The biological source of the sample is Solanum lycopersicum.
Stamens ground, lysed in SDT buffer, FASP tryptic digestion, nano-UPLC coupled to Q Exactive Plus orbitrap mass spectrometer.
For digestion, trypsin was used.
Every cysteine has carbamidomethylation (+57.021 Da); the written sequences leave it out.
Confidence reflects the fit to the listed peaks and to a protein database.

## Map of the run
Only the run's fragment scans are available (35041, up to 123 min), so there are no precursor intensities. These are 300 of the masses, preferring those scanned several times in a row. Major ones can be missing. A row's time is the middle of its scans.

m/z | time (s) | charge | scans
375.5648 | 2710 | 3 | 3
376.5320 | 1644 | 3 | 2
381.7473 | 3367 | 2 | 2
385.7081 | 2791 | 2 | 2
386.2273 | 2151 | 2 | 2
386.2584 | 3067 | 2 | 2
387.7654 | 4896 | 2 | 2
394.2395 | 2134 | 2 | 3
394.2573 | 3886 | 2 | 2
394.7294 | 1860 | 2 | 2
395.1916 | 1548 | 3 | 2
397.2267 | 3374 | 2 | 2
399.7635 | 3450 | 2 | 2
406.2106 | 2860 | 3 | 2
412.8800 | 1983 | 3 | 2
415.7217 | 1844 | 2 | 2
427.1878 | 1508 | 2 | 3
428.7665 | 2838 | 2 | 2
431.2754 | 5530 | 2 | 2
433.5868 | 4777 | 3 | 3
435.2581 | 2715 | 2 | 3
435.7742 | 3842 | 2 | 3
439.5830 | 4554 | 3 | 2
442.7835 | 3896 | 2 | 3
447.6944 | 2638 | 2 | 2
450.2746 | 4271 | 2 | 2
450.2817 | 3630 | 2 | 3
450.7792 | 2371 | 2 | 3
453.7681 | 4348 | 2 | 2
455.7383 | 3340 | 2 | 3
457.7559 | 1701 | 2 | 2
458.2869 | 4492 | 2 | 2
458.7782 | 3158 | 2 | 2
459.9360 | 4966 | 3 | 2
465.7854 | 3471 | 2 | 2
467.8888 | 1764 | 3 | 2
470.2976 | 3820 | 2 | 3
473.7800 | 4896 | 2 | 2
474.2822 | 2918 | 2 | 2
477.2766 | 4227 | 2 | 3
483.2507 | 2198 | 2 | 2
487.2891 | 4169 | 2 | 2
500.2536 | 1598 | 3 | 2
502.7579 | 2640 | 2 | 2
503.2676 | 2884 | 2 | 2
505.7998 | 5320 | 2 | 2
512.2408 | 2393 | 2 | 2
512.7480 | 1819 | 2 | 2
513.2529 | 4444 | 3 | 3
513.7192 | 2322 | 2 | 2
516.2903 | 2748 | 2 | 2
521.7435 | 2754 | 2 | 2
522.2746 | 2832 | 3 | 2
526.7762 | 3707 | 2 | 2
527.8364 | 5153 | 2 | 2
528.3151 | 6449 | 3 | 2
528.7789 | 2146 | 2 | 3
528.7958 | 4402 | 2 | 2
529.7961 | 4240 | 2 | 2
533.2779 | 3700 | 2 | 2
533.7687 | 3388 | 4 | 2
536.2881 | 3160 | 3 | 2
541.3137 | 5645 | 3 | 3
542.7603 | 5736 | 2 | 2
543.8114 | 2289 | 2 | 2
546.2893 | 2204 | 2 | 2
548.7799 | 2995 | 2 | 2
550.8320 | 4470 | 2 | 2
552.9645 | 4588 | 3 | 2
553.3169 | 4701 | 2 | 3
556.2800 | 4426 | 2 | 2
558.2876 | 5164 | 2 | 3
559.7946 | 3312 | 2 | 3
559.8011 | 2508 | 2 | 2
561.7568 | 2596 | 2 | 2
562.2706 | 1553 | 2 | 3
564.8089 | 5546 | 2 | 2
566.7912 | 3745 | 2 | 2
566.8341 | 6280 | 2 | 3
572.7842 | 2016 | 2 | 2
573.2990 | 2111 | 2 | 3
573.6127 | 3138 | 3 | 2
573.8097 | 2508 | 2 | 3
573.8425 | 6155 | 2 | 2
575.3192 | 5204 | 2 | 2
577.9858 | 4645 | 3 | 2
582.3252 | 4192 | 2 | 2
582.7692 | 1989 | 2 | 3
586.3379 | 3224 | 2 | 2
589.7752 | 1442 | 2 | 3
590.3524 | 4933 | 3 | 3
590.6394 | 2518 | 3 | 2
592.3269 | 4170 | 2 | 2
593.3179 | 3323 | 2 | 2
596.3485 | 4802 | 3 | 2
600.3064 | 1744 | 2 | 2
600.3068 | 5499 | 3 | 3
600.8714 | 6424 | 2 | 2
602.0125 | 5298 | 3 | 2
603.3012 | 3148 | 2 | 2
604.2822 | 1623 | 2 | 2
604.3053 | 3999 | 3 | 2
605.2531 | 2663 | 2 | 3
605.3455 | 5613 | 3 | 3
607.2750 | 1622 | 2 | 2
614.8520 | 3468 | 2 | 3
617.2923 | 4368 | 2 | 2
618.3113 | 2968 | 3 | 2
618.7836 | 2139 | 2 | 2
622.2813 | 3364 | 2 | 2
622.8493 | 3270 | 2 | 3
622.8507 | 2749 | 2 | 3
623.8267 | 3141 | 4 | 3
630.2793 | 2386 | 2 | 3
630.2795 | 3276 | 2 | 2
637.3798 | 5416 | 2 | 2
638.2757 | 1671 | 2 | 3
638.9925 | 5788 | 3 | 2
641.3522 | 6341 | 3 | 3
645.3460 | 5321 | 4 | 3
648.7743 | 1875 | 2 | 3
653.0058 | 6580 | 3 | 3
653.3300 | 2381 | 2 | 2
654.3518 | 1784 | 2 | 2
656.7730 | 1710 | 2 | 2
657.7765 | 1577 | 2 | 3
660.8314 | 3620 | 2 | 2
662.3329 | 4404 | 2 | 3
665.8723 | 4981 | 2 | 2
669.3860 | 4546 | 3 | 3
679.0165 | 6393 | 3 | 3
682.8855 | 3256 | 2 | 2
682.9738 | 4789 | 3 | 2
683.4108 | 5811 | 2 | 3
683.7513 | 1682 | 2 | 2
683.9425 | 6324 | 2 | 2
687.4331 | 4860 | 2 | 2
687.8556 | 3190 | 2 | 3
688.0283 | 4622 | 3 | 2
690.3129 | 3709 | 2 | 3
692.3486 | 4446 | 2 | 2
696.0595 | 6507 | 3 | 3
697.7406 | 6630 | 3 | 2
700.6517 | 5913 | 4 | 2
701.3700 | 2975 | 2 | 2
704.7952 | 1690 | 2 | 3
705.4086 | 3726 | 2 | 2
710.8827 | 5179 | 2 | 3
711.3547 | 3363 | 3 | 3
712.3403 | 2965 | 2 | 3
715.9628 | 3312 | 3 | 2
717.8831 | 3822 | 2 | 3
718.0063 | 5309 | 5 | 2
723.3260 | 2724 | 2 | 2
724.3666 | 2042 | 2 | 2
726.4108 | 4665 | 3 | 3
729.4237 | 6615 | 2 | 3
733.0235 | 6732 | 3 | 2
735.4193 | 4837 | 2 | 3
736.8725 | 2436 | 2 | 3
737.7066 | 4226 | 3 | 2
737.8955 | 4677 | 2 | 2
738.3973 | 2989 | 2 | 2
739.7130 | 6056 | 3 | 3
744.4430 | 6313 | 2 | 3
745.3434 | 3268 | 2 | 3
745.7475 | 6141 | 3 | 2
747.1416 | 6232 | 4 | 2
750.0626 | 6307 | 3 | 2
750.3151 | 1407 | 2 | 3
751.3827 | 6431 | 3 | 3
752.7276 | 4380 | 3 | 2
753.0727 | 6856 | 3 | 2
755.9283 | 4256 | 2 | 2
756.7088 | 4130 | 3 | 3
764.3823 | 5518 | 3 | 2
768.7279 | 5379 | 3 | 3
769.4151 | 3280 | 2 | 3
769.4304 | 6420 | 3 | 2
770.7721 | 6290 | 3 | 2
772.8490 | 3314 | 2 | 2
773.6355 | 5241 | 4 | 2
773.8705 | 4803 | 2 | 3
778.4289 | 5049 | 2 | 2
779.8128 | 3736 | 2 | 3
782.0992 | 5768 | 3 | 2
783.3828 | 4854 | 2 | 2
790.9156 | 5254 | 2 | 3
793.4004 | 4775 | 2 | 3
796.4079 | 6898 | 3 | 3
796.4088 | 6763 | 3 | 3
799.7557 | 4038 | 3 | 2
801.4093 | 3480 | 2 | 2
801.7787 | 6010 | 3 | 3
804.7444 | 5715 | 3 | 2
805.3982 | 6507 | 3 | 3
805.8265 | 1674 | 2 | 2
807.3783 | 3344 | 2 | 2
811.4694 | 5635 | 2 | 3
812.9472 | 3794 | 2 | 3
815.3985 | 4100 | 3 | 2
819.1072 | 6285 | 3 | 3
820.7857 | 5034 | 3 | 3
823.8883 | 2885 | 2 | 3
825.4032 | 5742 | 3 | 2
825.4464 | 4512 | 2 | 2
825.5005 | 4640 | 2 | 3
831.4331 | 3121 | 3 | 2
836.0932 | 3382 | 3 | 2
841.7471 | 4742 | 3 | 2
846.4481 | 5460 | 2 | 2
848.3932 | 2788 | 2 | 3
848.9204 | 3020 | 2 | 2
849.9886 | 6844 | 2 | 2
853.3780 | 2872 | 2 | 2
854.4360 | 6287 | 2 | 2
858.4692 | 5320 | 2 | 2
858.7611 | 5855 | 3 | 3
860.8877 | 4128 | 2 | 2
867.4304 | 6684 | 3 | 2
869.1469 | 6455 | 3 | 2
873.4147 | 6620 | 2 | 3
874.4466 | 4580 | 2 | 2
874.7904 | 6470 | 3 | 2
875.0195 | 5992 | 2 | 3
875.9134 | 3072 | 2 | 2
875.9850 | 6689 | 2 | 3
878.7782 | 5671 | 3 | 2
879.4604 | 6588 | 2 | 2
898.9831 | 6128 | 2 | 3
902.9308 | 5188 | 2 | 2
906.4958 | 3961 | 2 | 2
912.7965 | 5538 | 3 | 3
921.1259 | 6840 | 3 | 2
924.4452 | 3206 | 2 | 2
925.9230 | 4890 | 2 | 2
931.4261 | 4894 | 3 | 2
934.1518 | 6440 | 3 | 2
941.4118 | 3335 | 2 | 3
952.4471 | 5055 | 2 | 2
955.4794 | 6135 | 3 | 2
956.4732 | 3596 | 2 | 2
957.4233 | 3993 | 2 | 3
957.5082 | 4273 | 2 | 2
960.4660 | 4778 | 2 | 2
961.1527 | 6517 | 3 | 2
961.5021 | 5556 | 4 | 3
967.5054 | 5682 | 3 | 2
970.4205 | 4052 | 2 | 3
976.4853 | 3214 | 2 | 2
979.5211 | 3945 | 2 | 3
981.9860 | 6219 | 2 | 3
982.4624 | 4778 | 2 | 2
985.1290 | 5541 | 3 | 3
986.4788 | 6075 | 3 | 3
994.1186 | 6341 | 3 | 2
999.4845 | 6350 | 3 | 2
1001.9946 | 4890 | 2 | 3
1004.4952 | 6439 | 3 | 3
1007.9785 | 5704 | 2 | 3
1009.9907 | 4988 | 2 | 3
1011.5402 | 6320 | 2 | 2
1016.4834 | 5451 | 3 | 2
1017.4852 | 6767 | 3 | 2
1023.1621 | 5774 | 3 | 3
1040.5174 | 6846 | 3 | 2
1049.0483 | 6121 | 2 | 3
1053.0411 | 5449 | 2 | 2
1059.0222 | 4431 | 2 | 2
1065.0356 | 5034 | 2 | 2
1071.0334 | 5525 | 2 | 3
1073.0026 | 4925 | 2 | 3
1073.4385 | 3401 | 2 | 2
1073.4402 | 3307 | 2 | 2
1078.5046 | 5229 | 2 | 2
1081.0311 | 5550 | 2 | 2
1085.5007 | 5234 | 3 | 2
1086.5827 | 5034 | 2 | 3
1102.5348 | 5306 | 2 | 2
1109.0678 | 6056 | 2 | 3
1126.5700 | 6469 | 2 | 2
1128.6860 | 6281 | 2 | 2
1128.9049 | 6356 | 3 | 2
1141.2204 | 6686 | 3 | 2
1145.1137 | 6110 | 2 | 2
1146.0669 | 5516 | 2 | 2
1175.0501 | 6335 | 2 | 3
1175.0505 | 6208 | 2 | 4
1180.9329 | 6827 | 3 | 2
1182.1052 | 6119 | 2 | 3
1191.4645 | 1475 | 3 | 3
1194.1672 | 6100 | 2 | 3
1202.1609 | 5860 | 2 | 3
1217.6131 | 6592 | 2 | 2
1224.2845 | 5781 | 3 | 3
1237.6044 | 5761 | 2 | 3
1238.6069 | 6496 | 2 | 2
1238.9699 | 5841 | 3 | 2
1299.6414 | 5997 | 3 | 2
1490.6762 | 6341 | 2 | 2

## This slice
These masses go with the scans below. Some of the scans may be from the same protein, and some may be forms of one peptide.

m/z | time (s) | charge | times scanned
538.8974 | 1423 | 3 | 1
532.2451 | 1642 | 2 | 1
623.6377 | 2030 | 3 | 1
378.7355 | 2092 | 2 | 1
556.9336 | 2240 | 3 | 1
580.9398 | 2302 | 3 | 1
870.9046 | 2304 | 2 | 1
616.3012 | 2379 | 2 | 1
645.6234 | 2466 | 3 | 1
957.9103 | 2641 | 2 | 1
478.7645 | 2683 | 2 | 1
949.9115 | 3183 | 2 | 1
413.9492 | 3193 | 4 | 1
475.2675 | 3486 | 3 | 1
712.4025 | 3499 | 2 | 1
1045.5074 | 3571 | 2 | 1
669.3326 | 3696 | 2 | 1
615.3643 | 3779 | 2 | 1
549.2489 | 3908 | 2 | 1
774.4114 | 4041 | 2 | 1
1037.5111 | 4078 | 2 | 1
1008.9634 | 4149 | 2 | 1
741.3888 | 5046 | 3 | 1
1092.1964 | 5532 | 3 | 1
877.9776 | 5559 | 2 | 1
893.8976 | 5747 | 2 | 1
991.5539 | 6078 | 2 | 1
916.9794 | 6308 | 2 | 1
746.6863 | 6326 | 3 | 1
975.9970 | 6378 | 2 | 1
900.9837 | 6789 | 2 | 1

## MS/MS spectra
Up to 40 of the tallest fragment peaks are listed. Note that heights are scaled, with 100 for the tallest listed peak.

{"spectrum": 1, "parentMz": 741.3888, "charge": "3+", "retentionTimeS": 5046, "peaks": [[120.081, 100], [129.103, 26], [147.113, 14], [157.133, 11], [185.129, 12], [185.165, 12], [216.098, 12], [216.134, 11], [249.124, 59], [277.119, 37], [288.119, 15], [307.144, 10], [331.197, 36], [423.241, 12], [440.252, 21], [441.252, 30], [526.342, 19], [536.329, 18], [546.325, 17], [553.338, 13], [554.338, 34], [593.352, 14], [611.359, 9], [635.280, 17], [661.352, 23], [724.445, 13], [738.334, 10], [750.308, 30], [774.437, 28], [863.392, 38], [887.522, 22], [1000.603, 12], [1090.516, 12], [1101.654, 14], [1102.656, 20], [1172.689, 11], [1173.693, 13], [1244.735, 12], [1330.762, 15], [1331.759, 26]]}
Candidates, best first: {"FENTSEALSAATLLIDSKPSK": 0.99}
Source protein: Nop domain-containing protein (LOC101263757, A0A3Q7J2J4)
Assignments:
y1	147.113
y3	331.197
y5	546.325
y6	661.352
y7	774.437
y8	887.522
y9	1000.603
y10	1101.654
y11	1172.689
y13	1330.762
b2	277.119
y1-H2O	129.103
y2-H2O	216.134
a2	249.124
internal-AL-CO	157.133
internal-AL	185.129
internal-NT	216.098
internal-SEA	288.119
imm F	120.081
y11 isotope	1173.693

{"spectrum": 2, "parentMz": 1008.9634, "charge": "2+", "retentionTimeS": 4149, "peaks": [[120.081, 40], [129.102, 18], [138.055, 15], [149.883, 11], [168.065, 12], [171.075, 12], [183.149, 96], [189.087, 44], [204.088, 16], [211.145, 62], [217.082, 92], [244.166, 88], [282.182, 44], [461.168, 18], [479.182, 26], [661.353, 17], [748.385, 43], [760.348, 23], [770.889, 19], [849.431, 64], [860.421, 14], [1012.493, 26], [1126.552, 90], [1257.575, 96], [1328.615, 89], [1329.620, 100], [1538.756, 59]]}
Candidates, best first: {"SEFDPIAMNYTSGTTSAPK": 0.99}
Source protein: Uncharacterized protein (A0A3Q7EXR1)
Assignments:
y2	244.166
y7	661.353
y8	748.385
y9	849.431
y10	1012.493
y11	1126.552
y12	1257.575
y13	1328.615
y15	1538.756
b2	217.082
b4	479.182
b7	760.348
y1-H2O	129.102
b4-H2O	461.168
a2	189.087
internal-PI-CO	183.149
internal-PI	211.145
internal-PIA	282.182
imm F	120.081
y13 isotope	1329.620

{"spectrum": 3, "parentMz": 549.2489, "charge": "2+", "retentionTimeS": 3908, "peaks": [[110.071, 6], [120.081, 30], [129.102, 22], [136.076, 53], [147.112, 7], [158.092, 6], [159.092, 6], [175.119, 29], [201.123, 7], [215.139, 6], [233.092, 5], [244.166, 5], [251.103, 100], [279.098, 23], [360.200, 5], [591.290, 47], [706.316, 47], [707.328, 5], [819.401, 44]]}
Candidates, best first: {"DYLDWTER": 0.99}
Source protein: Uncharacterized protein (A0A3Q7HKY7)
Assignments:
y1	175.119
y4	591.290
y5	706.316
y6	819.401
b2	279.098
y1-NH3	158.092
a2	251.103
imm Y	136.076
imm W	159.092

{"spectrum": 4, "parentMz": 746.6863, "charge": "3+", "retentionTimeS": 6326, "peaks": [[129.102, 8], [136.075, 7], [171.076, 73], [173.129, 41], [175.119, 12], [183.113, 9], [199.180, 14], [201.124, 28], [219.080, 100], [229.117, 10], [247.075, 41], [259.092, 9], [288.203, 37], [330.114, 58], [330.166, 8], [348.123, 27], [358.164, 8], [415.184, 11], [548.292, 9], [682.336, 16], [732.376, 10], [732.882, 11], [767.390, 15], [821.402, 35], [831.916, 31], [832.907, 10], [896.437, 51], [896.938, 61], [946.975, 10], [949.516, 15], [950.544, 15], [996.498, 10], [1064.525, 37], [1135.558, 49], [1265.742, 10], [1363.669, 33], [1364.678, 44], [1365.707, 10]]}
Candidates, best first: {"DMTVEEAVDLADKCIMEIR": 0.99}
Source protein: Proteasome subunit beta (LOC101249580, A0A3Q7I6A1)
Assignments:
y1	175.119
y2	288.203
y4	548.292
y6	821.402
y8	1064.525
y9	1135.558
y11	1363.669
y11^2	682.336
y13^2	767.390
y14^2	831.916
y15^2	896.437
y17^2	996.498
b2	247.075
b3	348.123
b3-H2O	330.114
a2	219.080
internal-TV-CO	173.129
internal-TV-H2O	183.113
internal-TV	201.124
internal-VE	229.117
internal-EE	259.092
internal-TVE	330.166
internal-VEE	358.164
internal-EAVD	415.184
y15^2 isotope	896.938
y11 isotope	1364.678

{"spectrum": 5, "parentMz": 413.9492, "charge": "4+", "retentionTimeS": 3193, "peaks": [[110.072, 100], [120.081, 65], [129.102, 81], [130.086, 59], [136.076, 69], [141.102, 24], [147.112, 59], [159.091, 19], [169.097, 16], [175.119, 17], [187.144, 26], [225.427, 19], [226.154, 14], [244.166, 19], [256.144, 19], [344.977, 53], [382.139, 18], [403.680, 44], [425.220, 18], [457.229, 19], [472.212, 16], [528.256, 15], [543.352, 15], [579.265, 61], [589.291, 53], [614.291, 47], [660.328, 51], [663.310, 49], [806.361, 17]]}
Candidates, best first: {"AERDYVIHEDFMK": 0.90}
Source protein: 26S proteasomal subunit RPT4a (RPT4a, A0A3Q7ETU0)
Assignments:
y1	147.112
y3	425.220
y6	806.361
y6^2	403.680
b4	472.212
y1-H2O	129.102
y1-NH3	130.086
imm H	110.072
imm F	120.081
imm Y	136.076

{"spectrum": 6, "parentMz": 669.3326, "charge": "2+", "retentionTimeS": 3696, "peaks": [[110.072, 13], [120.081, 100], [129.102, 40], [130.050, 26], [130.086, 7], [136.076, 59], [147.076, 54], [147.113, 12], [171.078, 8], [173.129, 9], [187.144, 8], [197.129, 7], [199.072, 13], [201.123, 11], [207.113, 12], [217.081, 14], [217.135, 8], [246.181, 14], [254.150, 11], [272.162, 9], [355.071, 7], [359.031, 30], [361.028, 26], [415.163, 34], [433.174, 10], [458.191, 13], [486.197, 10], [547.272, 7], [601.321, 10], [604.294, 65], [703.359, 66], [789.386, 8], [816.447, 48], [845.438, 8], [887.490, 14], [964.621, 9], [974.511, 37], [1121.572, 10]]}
Candidates, best first: {"ESFSAIVGGDEVK": 0.99}
Source protein: riboflavin kinase (LOC101254050, A0A3Q7F6B1)
Assignments:
y1	147.113
y2	246.181
y5	547.272
y6	604.294
y7	703.359
y8	816.447
y9	887.490
y10	974.511
y11	1121.572
b2	217.081
y1-H2O	129.102
y1-NH3	130.086
b2-H2O	199.072
b4-H2O	433.174
internal-SAI-H2O	254.150
internal-SAI	272.162
imm F	120.081

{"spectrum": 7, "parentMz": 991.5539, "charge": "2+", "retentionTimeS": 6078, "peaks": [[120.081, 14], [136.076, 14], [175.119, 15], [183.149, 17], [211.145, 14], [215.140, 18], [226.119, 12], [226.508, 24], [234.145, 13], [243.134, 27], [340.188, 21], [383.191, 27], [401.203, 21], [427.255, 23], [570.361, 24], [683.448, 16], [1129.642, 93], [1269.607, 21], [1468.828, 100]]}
Candidates, best first: {"IEGTLPLEPWYIGGPVIK": 0.90}
Source protein: riboflavin kinase (LOC101254050, A0A3Q7F6B1)
Assignments:
y6	570.361
y7	683.448
y10	1129.642
y13	1468.828
b2	243.134
b4	401.203
b4-H2O	383.191
a2	215.140
internal-LP-CO	183.149
internal-LP	211.145
internal-PLE	340.188
imm Y	136.076

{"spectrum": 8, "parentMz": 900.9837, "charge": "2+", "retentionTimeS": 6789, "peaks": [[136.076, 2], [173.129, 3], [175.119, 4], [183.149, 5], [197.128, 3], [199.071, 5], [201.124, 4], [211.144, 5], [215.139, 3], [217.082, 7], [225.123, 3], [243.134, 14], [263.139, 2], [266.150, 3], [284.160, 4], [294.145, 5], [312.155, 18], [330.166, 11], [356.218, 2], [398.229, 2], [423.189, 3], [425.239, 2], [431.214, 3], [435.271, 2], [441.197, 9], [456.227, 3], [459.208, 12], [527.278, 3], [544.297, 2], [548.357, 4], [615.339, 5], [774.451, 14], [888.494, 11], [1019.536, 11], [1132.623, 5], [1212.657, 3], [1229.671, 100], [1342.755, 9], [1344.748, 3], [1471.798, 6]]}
Candidates, best first: {"ESIELPLMNPELFLR": 0.99}
Source protein: 26S proteasomal subunit RPT4a (RPT4a, A0A3Q7ETU0)
Assignments:
y1	175.119
y3	435.271
y4	548.357
y6	774.451
y7	888.494
y8	1019.536
y9	1132.623
y10	1229.671
y10^2	615.339
y11	1342.755
y12	1471.798
b2	217.082
b3	330.166
b4	459.208
b2-H2O	199.071
b3-H2O	312.155
b4-H2O	441.197
a4	431.214
internal-SI-CO	173.129
internal-LP-CO	183.149
internal-SI	201.124
internal-LP	211.144
internal-IE-CO	215.139
internal-IE-H2O	225.123
internal-IE	243.134
internal-IEL	356.218
internal-PLMN	456.227

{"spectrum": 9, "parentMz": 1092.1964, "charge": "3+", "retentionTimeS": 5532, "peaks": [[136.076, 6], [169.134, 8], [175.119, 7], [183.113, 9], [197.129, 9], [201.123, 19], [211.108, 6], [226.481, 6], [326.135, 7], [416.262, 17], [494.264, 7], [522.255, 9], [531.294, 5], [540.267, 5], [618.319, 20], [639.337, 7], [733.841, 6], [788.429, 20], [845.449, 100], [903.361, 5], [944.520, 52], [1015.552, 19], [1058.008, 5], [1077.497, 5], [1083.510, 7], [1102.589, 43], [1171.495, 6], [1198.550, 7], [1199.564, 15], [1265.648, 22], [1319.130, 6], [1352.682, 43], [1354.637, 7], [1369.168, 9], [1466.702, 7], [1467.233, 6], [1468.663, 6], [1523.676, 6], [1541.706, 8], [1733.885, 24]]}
Candidates, best first: {"EVDPVVYNMLHEDPGNISYSAVGGLSDQIR": 0.99}
Source protein: 26S proteasomal subunit RPT4a (RPT4a, A0A3Q7ETU0)
Assignments:
y1	175.119
y3	416.262
y4	531.294
y5	618.319
y7	788.429
y8	845.449
y9	944.520
y10	1015.552
y11	1102.589
y12	1265.648
y13	1352.682
y17	1733.885
y20^2	1058.008
b5	540.267
b6	639.337
b13	1541.706
b2-H2O	211.108
b3-H2O	326.135
b5-H2O	522.255
b13-H2O	1523.676
a2	201.123
internal-PV-CO	169.134
internal-PV	197.129
imm Y	136.076

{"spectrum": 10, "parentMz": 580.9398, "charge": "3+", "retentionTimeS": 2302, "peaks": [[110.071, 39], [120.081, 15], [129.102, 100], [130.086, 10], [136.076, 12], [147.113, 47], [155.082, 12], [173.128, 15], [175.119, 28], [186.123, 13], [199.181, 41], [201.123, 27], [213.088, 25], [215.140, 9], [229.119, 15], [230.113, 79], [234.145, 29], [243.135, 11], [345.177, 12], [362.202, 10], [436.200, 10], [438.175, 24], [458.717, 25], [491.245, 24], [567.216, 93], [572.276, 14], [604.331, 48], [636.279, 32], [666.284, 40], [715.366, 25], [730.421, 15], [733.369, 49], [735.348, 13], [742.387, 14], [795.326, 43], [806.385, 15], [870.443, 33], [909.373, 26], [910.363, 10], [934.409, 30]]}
Candidates, best first: {"HADNEVENVELEQSK": 0.99}
Source protein: Nop domain-containing protein (LOC101263757, A0A3Q7J2J4)
Assignments:
y1	147.113
y2	234.145
y3	362.202
y4	491.245
y5	604.331
y6	733.369
b4	438.175
b5	567.216
b6	666.284
b7	795.326
b8	909.373
y1-H2O	129.102
y1-NH3	130.086
y3-NH3	345.177
y6-H2O	715.366
internal-EV-CO	201.123
internal-EL-CO	215.140
internal-EV	229.119
internal-EL	243.135
imm H	110.071

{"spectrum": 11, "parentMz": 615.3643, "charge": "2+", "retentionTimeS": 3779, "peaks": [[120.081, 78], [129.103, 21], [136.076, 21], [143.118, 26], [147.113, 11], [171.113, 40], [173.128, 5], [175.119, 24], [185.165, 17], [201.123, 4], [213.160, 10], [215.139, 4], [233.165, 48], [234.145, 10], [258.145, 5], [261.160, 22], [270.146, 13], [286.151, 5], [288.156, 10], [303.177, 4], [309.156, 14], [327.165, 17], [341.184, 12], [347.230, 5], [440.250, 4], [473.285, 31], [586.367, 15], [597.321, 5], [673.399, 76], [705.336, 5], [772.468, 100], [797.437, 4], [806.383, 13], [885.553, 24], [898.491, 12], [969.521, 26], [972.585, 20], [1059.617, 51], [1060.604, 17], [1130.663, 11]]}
Candidates, best first: {"VASSIVSLGIQR": 0.99}
Source protein: Uncharacterized protein (A0A3Q7EXR1)
Assignments:
y1	175.119
y2	303.177
y4	473.285
y5	586.367
y6	673.399
y7	772.468
y8	885.553
y9	972.585
y10	1059.617
y11	1130.663
b2	171.113
b3	258.145
y2-NH3	286.151
b4-H2O	327.165
b5-H2O	440.250
a2	143.118
internal-SI-CO	173.128
internal-IV-CO	185.165
internal-SI	201.123
internal-IV	213.160
internal-SSI-H2O	270.146
internal-SSI	288.156

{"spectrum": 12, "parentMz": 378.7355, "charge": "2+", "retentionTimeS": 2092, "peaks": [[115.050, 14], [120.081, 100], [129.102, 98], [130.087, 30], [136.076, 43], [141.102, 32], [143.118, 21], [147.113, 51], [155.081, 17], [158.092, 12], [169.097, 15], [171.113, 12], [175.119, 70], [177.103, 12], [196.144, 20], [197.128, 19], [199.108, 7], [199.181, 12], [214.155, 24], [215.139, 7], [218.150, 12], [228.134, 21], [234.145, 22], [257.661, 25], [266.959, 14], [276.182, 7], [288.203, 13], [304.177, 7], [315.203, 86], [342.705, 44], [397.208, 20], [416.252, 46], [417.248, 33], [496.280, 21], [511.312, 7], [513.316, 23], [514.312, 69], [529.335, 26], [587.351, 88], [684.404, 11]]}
Candidates, best first: {"GGLITPAK": 0.99}
Source protein: Nop domain-containing protein (LOC101263757, A0A3Q7J2J4)
Assignments:
y1	147.113
y2	218.150
y3	315.203
y4	416.252
y5	529.335
b2	115.050
b3	228.134
y1-H2O	129.102
y1-NH3	130.087

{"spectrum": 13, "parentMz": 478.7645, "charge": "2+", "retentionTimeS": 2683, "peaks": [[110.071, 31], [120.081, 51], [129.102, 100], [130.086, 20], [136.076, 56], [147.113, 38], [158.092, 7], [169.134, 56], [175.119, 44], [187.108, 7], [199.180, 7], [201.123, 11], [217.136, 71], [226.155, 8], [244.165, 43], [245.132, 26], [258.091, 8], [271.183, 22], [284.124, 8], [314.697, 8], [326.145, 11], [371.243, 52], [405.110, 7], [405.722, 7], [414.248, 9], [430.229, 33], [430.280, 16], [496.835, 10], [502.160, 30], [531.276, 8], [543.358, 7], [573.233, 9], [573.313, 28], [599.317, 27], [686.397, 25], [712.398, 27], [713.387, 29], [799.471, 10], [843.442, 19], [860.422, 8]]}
Candidates, best first: {"IMILDSHK": 0.99}
Source protein: Proteasome subunit beta (LOC101249580, A0A3Q7I6A1)
Assignments:
y1	147.113
y5	599.317
y6	712.398
y7	843.442
b2	245.132
y1-H2O	129.102
y1-NH3	130.086
a2	217.136
imm H	110.071

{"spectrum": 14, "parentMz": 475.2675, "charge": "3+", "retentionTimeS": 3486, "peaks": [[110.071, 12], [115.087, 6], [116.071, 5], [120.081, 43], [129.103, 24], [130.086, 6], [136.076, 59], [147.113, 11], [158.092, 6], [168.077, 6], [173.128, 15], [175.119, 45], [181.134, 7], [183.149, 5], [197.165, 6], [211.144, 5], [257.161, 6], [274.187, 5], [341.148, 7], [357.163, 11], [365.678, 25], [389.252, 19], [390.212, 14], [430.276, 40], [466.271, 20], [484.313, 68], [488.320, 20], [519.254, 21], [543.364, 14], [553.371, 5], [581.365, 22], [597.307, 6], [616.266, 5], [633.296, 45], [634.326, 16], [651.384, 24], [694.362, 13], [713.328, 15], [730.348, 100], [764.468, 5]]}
Candidates, best first: {"KIEIPLPNEQSR": 0.99}
Source protein: 26S proteasomal subunit RPT4a (RPT4a, A0A3Q7ETU0)
Assignments:
y1	175.119
y3	390.212
y4	519.254
y5	633.296
y6	730.348
y6^2	365.678
b4	484.313
b5	581.365
y1-NH3	158.092
y5-NH3	616.266
y6-NH3	713.328
y6-NH3^2	357.163
a5	553.371
internal-IP-CO	183.149
internal-IP	211.144
internal-PNE	341.148

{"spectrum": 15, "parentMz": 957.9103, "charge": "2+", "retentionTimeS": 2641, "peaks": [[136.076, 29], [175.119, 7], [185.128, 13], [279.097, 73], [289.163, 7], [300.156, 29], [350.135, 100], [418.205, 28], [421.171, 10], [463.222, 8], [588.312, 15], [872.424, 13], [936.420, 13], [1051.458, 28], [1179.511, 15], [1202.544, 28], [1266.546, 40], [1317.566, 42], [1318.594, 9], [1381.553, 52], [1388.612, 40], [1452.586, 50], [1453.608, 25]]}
Candidates, best first: {"YDALADSQDNSM(+15.99)GLENR": 0.99}
Source protein: Nop domain-containing protein (LOC101263757, A0A3Q7J2J4)
Assignments:
y1	175.119
y2	289.163
y3	418.205
y5	588.312
y8	936.420
y9	1051.458
y10	1179.511
y11	1266.546
y12	1381.553
y13	1452.586
b2	279.097
b3	350.135
b4	463.222
y8-CH4SO	872.424
y11-CH4SO	1202.544
y12-CH4SO	1317.566
y13-CH4SO	1388.612
internal-AL	185.128
internal-DAL	300.156
imm Y	136.076

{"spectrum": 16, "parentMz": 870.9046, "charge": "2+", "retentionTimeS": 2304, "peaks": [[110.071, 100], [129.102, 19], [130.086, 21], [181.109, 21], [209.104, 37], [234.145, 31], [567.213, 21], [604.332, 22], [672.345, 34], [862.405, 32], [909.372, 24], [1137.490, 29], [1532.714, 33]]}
Same neutral mass as scan 10, in a different charge state and at about the same time. The peaks in common include scan 10's b5, b8, y2 and y5.
Candidates, best first: {"HADNEVENVELEQSK": 0.90}
Source protein: Nop domain-containing protein (LOC101263757, A0A3Q7J2J4)
Assignments:
y2	234.145
y5	604.332
y13	1532.714
b2	209.104
b5	567.213
b8	909.372
b10	1137.490
y1-H2O	129.102
y1-NH3	130.086
a2	181.109
parent-NH3^2	862.405
imm H	110.071

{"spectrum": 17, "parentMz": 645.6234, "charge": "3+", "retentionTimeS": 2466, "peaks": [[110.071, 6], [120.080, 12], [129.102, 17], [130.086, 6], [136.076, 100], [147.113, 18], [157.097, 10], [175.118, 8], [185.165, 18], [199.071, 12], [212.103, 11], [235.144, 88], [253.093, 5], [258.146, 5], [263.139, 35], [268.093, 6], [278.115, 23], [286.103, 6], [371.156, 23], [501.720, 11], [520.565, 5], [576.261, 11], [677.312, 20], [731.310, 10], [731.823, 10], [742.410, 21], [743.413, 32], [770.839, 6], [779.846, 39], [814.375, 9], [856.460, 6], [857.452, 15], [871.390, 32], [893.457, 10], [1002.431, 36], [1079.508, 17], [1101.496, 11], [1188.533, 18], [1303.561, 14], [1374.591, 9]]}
Candidates, best first: {"VYNPSADSVMGHTGNEEK": 0.99}
Source protein: Nop domain-containing protein (LOC101263757, A0A3Q7J2J4)
Assignments:
y1	147.113
y5	576.261
y6	677.312
y7	814.375
y8	871.390
y9	1002.431
y9^2	501.720
y10	1101.496
y11	1188.533
y12	1303.561
y13	1374.591
y14^2	731.310
y15^2	779.846
b2	263.139
y1-H2O	129.102
y1-NH3	130.086
y2-H2O	258.146
y15-H2O^2	770.839
a2	235.144
internal-NP	212.103
internal-YN	278.115
internal-PSAD	371.156
imm H	110.071
imm Y	136.076

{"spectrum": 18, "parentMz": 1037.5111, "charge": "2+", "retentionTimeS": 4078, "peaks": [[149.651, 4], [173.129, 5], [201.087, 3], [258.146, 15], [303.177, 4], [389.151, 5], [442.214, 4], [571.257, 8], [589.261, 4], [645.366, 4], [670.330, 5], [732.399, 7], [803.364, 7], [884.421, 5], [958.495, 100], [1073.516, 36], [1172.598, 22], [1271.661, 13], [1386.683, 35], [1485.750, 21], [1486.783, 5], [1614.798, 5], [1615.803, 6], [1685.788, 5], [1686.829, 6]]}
Candidates, best first: {"TVGMAEVDVVDPESGVSVQR": 0.99}
Source protein: Uncharacterized protein (A0A3Q7EXR1)
Assignments:
y2	303.177
y6	645.366
y7	732.399
y9	958.495
y10	1073.516
y11	1172.598
y12	1271.661
y13	1386.683
y14	1485.750
y15	1614.798
b3	258.146
b6	589.261
b8	803.364
b5-H2O	442.214
b6-H2O	571.257
b7-H2O	670.330
b9-H2O	884.421
a2	173.129
internal-AE	201.087
internal-GMAE	389.151
y15 isotope	1615.803

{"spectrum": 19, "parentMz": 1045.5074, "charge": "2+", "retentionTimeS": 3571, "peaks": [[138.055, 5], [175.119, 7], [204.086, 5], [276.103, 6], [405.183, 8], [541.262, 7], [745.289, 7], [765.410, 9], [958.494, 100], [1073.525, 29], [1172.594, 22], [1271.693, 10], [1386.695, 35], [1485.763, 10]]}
Relative to scan 18, this peptide measures about 15.99 Da heavier. Shared peaks include scan 18's y9, y10, y11, y13 and y14.
Candidates, best first: {"TVGM(+15.99)AEVDVVDPESGVSVQR": 0.90}
Source protein: Uncharacterized protein (A0A3Q7EXR1)
Assignments:
y1	175.119
y9	958.494
y10	1073.525
y11	1172.594
y13	1386.695
y14	1485.763
b4	405.183
b6-CH4SO	541.262
internal-GM(+15.99)A	276.103

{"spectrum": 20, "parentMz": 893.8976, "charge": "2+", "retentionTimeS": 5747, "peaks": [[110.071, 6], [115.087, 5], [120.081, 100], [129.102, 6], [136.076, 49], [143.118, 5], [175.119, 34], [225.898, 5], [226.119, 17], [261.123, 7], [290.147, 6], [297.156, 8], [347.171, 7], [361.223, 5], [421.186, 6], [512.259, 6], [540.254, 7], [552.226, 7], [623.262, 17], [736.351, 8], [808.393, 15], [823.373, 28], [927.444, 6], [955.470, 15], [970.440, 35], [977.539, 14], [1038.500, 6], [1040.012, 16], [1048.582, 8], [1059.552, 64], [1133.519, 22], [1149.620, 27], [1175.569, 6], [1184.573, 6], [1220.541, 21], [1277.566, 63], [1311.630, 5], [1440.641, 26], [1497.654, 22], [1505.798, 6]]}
Candidates, best first: {"AAFGYGSYFSLAMMDR": 0.99}
Source protein: Proteasome subunit beta (LOC101249580, A0A3Q7I6A1)
Assignments:
y1	175.119
y3	421.186
y4	552.226
y5	623.262
y6	736.351
y7	823.373
y8	970.440
y9	1133.519
y10	1220.541
y11	1277.566
y12	1440.641
b3	290.147
b4	347.171
b14	1497.654
a2	115.087
imm F	120.081
imm Y	136.076

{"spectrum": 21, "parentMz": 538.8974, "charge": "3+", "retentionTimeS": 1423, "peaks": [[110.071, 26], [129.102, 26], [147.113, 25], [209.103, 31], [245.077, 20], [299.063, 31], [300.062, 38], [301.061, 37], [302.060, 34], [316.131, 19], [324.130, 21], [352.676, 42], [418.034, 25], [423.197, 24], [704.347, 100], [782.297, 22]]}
Candidates, best first: {"HADVDEDEPETTEK": 0.90}
Source protein: Nop domain-containing protein (LOC101263757, A0A3Q7J2J4)
Assignments:
y1	147.113
y6	704.347
y6^2	352.676
b2	209.103
b3	324.130
b4	423.197
b7	782.297
y1-H2O	129.102
internal-DE	245.077
imm H	110.071

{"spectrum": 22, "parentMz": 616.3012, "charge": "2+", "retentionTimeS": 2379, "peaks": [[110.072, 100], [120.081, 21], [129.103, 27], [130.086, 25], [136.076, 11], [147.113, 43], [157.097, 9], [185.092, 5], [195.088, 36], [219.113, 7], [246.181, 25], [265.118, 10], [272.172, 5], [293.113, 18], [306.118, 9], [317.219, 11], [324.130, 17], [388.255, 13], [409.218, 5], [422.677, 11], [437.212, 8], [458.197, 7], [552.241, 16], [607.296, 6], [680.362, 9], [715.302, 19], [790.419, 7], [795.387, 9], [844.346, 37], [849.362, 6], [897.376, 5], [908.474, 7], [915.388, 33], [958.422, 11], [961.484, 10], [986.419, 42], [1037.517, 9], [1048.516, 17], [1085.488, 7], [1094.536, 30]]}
Candidates, best first: {"HGEIDYEAAVK": 0.99}
Source protein: 26S proteasomal subunit RPT4a (RPT4a, A0A3Q7ETU0)
Assignments:
y1	147.113
y2	246.181
y3	317.219
y4	388.255
y6	680.362
y7	795.387
y8	908.474
y9	1037.517
y10	1094.536
b2	195.088
b3	324.130
b4	437.212
b5	552.241
b6	715.302
b7	844.346
b7^2	422.677
b8	915.388
b8^2	458.197
b9	986.419
b10	1085.488
y1-H2O	129.103
y1-NH3	130.086
b3-H2O	306.118
b8-H2O	897.376
a4	409.218
a9	958.422
parent-H2O^2	607.296
internal-YE-CO	265.118
internal-YE	293.113
imm H	110.072
imm Y	136.076

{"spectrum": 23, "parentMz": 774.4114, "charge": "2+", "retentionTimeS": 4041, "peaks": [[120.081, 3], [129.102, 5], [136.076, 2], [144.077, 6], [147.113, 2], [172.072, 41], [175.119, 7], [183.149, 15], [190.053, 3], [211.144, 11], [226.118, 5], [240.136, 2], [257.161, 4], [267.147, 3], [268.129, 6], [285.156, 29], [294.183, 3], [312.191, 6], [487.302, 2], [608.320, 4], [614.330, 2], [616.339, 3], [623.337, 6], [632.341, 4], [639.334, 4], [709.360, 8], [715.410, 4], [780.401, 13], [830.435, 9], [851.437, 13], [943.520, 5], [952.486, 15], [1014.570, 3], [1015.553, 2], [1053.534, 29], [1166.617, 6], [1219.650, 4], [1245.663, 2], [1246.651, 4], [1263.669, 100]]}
Candidates, best first: {"NGIPLTTAATANFTR": 0.99}
Source protein: Proteasome subunit beta (LOC101249580, A0A3Q7I6A1)
Assignments:
y1	175.119
y5	608.320
y6	709.360
y7	780.401
y8	851.437
y9	952.486
y10	1053.534
y11	1166.617
y12	1263.669
y12^2	632.341
b2	172.072
b3	285.156
y12-H2O	1245.663
y12-NH3	1246.651
y12-H2O^2	623.337
b3-H2O	267.147
b3-NH3	268.129
a2	144.077
a3	257.161
internal-IP-CO	183.149
internal-IP	211.144
internal-PLT-H2O	294.183
internal-PLT	312.191
imm F	120.081

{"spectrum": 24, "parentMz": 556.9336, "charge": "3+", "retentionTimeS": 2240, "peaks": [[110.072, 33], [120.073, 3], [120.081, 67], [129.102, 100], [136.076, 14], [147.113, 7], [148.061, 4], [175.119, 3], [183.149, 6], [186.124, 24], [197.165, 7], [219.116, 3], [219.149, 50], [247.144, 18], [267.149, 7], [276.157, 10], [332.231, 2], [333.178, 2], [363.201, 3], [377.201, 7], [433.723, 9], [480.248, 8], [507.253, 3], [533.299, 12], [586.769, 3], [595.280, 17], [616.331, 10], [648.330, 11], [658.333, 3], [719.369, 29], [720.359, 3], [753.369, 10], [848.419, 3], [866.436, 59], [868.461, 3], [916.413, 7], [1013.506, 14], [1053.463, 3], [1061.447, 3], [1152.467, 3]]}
Candidates, best first: {"KLESSAHYSADFGKE": 0.99}
Source protein: 26S proteasomal subunit RPT4a (RPT4a, A0A3Q7ETU0)
Assignments:
y1	148.061
y2	276.157
y3	333.178
y4	480.248
y5	595.280
y8	916.413
y9	1053.463
b6	616.331
b7^2	377.201
b11-NH3^2	586.769
imm H	110.072
imm F	120.081
imm Y	136.076

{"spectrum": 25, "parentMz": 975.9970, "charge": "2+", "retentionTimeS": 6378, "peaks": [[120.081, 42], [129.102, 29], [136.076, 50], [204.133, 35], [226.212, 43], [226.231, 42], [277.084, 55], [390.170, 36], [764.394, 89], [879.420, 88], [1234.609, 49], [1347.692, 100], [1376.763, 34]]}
Candidates, best first: {"TLM(+15.99)ELLNQLDGFDQLGK": 0.90}
Source protein: 26S proteasomal subunit RPT4a (RPT4a, A0A3Q7ETU0)
Assignments:
y2	204.133
y7	764.394
y8	879.420
y11	1234.609
y12	1347.692
y1-H2O	129.102
internal-M(+15.99)E	277.084
internal-LM(+15.99)E	390.170
imm F	120.081

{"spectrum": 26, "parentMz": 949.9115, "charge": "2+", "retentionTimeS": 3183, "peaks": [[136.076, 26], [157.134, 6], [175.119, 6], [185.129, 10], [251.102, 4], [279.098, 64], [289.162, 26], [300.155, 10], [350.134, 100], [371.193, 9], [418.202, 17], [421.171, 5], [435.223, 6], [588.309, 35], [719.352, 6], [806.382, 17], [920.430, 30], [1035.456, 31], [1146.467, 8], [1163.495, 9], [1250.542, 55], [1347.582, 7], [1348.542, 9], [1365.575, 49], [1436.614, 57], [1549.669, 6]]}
Against scan 15, the neutral mass is about 16.00 Da lighter. Shared peaks include scan 15's b2, b3, y1, y2, y3 and y5. Shifted by that mass: that scan's y8 to 920.430, y9 to 1035.456, y10 to 1163.495, y11 to 1250.542, y12 to 1365.575.
Candidates, best first: {"YDALADSQDNSMGLENR": 0.99}
Source protein: Nop domain-containing protein (LOC101263757, A0A3Q7J2J4)
Assignments:
y1	175.119
y2	289.162
y3	418.202
y5	588.309
y6	719.352
y7	806.382
y8	920.430
y9	1035.456
y10	1163.495
y11	1250.542
y12	1365.575
y13	1436.614
y14	1549.669
b2	279.098
b3	350.134
y10-NH3	1146.467
y12-NH3	1348.542
a2	251.102
internal-AL-CO	157.134
internal-AL	185.129
internal-DAL	300.155
internal-DALA	371.193
imm Y	136.076

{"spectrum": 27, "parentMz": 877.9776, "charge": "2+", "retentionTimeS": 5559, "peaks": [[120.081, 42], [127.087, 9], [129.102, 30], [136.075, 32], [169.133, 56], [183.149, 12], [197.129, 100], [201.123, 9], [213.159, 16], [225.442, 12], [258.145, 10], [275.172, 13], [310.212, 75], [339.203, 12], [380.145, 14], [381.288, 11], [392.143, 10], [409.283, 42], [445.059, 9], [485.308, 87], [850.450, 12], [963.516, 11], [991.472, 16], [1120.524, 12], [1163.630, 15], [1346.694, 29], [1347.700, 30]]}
Candidates, best first: {"PVLVLIEDDEFPIQK": 0.90}
Source protein: Uncharacterized protein (A0A3Q7EXR1)
Assignments:
y2	275.172
y4	485.308
y8	991.472
y9	1120.524
y11	1346.694
b2	197.129
b3	310.212
b4	409.283
y1-H2O	129.102
y2-NH3	258.145
a2	169.133
a4	381.288
internal-VL	213.159
internal-PIQ	339.203
internal-DEF	392.143
imm F	120.081
y11 isotope	1347.700

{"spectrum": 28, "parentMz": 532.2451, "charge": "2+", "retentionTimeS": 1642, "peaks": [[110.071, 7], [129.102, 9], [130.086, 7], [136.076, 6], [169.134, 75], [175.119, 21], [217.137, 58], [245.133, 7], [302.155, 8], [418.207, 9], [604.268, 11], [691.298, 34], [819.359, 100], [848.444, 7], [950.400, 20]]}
Candidates, best first: {"LMGASGEAGDR": 0.99}
Source protein: Proteasome subunit beta (LOC101249580, A0A3Q7I6A1)
Assignments:
y1	175.119
y4	418.207
y6	604.268
y7	691.298
y9	819.359
y10	950.400
b2	245.133
b3	302.155
a2	217.137

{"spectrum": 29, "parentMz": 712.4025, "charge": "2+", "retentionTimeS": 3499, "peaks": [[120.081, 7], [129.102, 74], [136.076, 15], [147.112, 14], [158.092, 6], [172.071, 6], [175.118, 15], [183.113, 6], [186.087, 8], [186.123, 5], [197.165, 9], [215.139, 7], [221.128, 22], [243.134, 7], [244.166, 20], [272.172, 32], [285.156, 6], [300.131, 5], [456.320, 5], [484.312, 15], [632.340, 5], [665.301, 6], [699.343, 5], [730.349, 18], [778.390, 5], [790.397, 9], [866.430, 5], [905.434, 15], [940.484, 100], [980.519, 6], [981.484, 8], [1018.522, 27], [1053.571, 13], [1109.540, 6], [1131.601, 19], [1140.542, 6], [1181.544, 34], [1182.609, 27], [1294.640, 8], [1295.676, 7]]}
Same neutral mass as scan 14, in a different charge state and at about the same time. The peaks in common include scan 14's b4, y1 and y6.
Candidates, best first: {"KIEIPLPNEQSR": 0.90}
Source protein: 26S proteasomal subunit RPT4a (RPT4a, A0A3Q7ETU0)
Assignments:
y1	175.118
y6	730.349
y8	940.484
y9	1053.571
y10	1182.609
b4	484.312
y1-NH3	158.092
a4	456.320

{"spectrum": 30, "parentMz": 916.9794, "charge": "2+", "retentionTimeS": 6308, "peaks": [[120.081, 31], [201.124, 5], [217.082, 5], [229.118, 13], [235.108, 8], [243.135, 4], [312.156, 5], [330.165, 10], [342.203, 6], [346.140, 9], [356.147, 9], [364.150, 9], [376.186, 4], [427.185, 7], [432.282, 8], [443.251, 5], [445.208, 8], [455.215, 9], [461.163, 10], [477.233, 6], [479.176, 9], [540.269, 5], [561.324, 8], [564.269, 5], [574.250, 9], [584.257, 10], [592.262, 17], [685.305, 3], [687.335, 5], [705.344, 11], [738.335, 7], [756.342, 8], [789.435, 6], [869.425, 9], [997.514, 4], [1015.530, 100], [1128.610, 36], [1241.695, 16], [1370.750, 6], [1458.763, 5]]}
Candidates, best first: {"LDFSEILPEEVETALK": 0.99}
Source protein: Nop domain-containing protein (LOC101263757, A0A3Q7J2J4)
Assignments:
y4	432.282
y5	561.324
y7	789.435
y9	1015.530
y10	1128.610
y11	1241.695
y12	1370.750
b2	229.118
b3	376.186
b5	592.262
b6	705.344
y9-H2O	997.514
b4-H2O	445.208
b5-H2O	574.250
b6-H2O	687.335
a2	201.124
a5	564.269
internal-SE	217.082
internal-FS	235.108
internal-EI	243.135
internal-SEI-H2O	312.156
internal-SEI	330.165
internal-FSE-H2O	346.140
internal-PEE	356.147
internal-FSE	364.150
internal-SEIL	443.251
internal-PEEV	455.215
internal-FSEI	477.233
internal-DFSE	479.176
internal-PEEVE	584.257
internal-PEEVET	685.305
imm F	120.081

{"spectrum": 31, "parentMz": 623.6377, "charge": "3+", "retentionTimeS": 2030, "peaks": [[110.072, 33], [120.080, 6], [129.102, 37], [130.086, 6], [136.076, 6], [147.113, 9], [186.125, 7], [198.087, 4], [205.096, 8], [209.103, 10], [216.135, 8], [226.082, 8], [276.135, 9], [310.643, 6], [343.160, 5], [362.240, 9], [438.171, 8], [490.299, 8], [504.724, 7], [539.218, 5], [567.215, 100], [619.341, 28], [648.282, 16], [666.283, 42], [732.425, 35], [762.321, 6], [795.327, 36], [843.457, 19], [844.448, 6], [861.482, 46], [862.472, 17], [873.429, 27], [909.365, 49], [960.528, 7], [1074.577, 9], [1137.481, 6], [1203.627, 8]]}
Against scan 10, this peptide measures about 128.09 Da heavier. The peaks in common include that scan's b4, b5, b6, b7, b8 and y1. Moved by the same mass: that scan's y2 to 362.240 (y3 here), y3 to 490.299 (y4 here), y4 to 619.341 (y5 here), y5 to 732.425 (y6 here).
Candidates, best first: {"HADNEVENVELEQSKK": 0.99}
Source protein: Nop domain-containing protein (LOC101263757, A0A3Q7J2J4)
Assignments:
y1	147.113
y3	362.240
y4	490.299
y5	619.341
y6	732.425
y8	960.528
y9	1074.577
y10	1203.627
b2	209.103
b4	438.171
b5	567.215
b6	666.283
b7	795.327
b8	909.365
b9^2	504.724
b10	1137.481
y1-H2O	129.102
y1-NH3	130.086
y7-H2O	843.457
y7-NH3	844.448
a5	539.218
internal-SK	216.135
internal-NEV	343.160
imm H	110.072

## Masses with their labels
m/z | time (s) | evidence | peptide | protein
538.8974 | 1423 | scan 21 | HADVDEDEPETTEK | Nop domain-containing protein (A0A3Q7J2J4)
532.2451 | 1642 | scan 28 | LMGASGEAGDR | Proteasome subunit beta (A0A3Q7I6A1)
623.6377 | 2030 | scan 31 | HADNEVENVELEQSKK | Nop domain-containing protein (A0A3Q7J2J4)
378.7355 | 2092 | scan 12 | GGLITPAK | Nop domain-containing protein (A0A3Q7J2J4)
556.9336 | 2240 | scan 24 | KLESSAHYSADFGKE | RPT4a
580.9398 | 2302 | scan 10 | HADNEVENVELEQSK | Nop domain-containing protein (A0A3Q7J2J4)
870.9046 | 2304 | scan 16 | HADNEVENVELEQSK | Nop domain-containing protein (A0A3Q7J2J4)
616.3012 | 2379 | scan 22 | HGEIDYEAAVK | RPT4a
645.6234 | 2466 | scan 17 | VYNPSADSVMGHTGNEEK | Nop domain-containing protein (A0A3Q7J2J4)
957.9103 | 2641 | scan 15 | YDALADSQDNSM(+15.99)GLENR | Nop domain-containing protein (A0A3Q7J2J4)
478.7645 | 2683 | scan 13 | IMILDSHK | Proteasome subunit beta (A0A3Q7I6A1)
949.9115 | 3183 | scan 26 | YDALADSQDNSMGLENR | Nop domain-containing protein (A0A3Q7J2J4)
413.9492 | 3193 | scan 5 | AERDYVIHEDFMK | RPT4a
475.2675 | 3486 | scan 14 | KIEIPLPNEQSR | RPT4a
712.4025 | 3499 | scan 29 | KIEIPLPNEQSR | RPT4a
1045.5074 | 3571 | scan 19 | TVGM(+15.99)AEVDVVDPESGVSVQR | Uncharacterized protein (A0A3Q7EXR1)
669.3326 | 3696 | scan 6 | ESFSAIVGGDEVK | riboflavin kinase (A0A3Q7F6B1)
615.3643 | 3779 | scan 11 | VASSIVSLGIQR | Uncharacterized protein (A0A3Q7EXR1)
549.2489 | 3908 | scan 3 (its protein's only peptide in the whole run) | DYLDWTER | Uncharacterized protein (A0A3Q7HKY7) (rests on one peptide)
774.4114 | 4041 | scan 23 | NGIPLTTAATANFTR | Proteasome subunit beta (A0A3Q7I6A1)
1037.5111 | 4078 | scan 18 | TVGMAEVDVVDPESGVSVQR | Uncharacterized protein (A0A3Q7EXR1)
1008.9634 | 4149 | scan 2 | SEFDPIAMNYTSGTTSAPK | Uncharacterized protein (A0A3Q7EXR1)
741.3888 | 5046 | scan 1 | FENTSEALSAATLLIDSKPSK | Nop domain-containing protein (A0A3Q7J2J4)
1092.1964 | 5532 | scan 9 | EVDPVVYNMLHEDPGNISYSAVGGLSDQIR | RPT4a
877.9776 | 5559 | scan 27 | PVLVLIEDDEFPIQK | Uncharacterized protein (A0A3Q7EXR1)
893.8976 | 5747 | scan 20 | AAFGYGSYFSLAMMDR | Proteasome subunit beta (A0A3Q7I6A1)
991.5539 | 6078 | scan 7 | IEGTLPLEPWYIGGPVIK | riboflavin kinase (A0A3Q7F6B1)
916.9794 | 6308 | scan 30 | LDFSEILPEEVETALK | Nop domain-containing protein (A0A3Q7J2J4)
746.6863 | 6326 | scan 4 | DMTVEEAVDLADKCIMEIR | Proteasome subunit beta (A0A3Q7I6A1)
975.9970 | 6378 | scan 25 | TLM(+15.99)ELLNQLDGFDQLGK | RPT4a
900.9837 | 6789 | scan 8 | ESIELPLMNPELFLR | RPT4a

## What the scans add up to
- Scans 1, 10, 12, 15, 16, 17, 21, 26, 30 and 31: 8 peptides of Nop domain-containing protein (LOC101263757, A0A3Q7J2J4). These scans cover residues 50-70, 218-233, 370-386, 424-449, 502-517 and 522-535 of its 547 residues.
- Scans 2, 11, 18, 19 and 27: 4 peptides of Uncharacterized protein (A0A3Q7EXR1). These scans cover residues 52-63, 139-153, 179-197 and 361-380 of its 550 residues.
- Scans 4, 13, 20, 23 and 28: 5 peptides of Proteasome subunit beta (LOC101249580, A0A3Q7I6A1). These scans cover residues 35-53, 71-85, 129-144 and 149-167 of its 204 residues.
- Scans 5, 8, 9, 14, 22, 24, 25 and 29: 7 peptides of 26S proteasomal subunit RPT4a (RPT4a, A0A3Q7ETU0). These scans cover residues 156-185, 189-203, 298-314, 340-351, 365-375, 399-411 and 421-435 of its 435 residues.
- Scans 6 and 7: 2 peptides of riboflavin kinase (LOC101254050, A0A3Q7F6B1). These scans cover residues 135-147 and 230-247 of its 385 residues.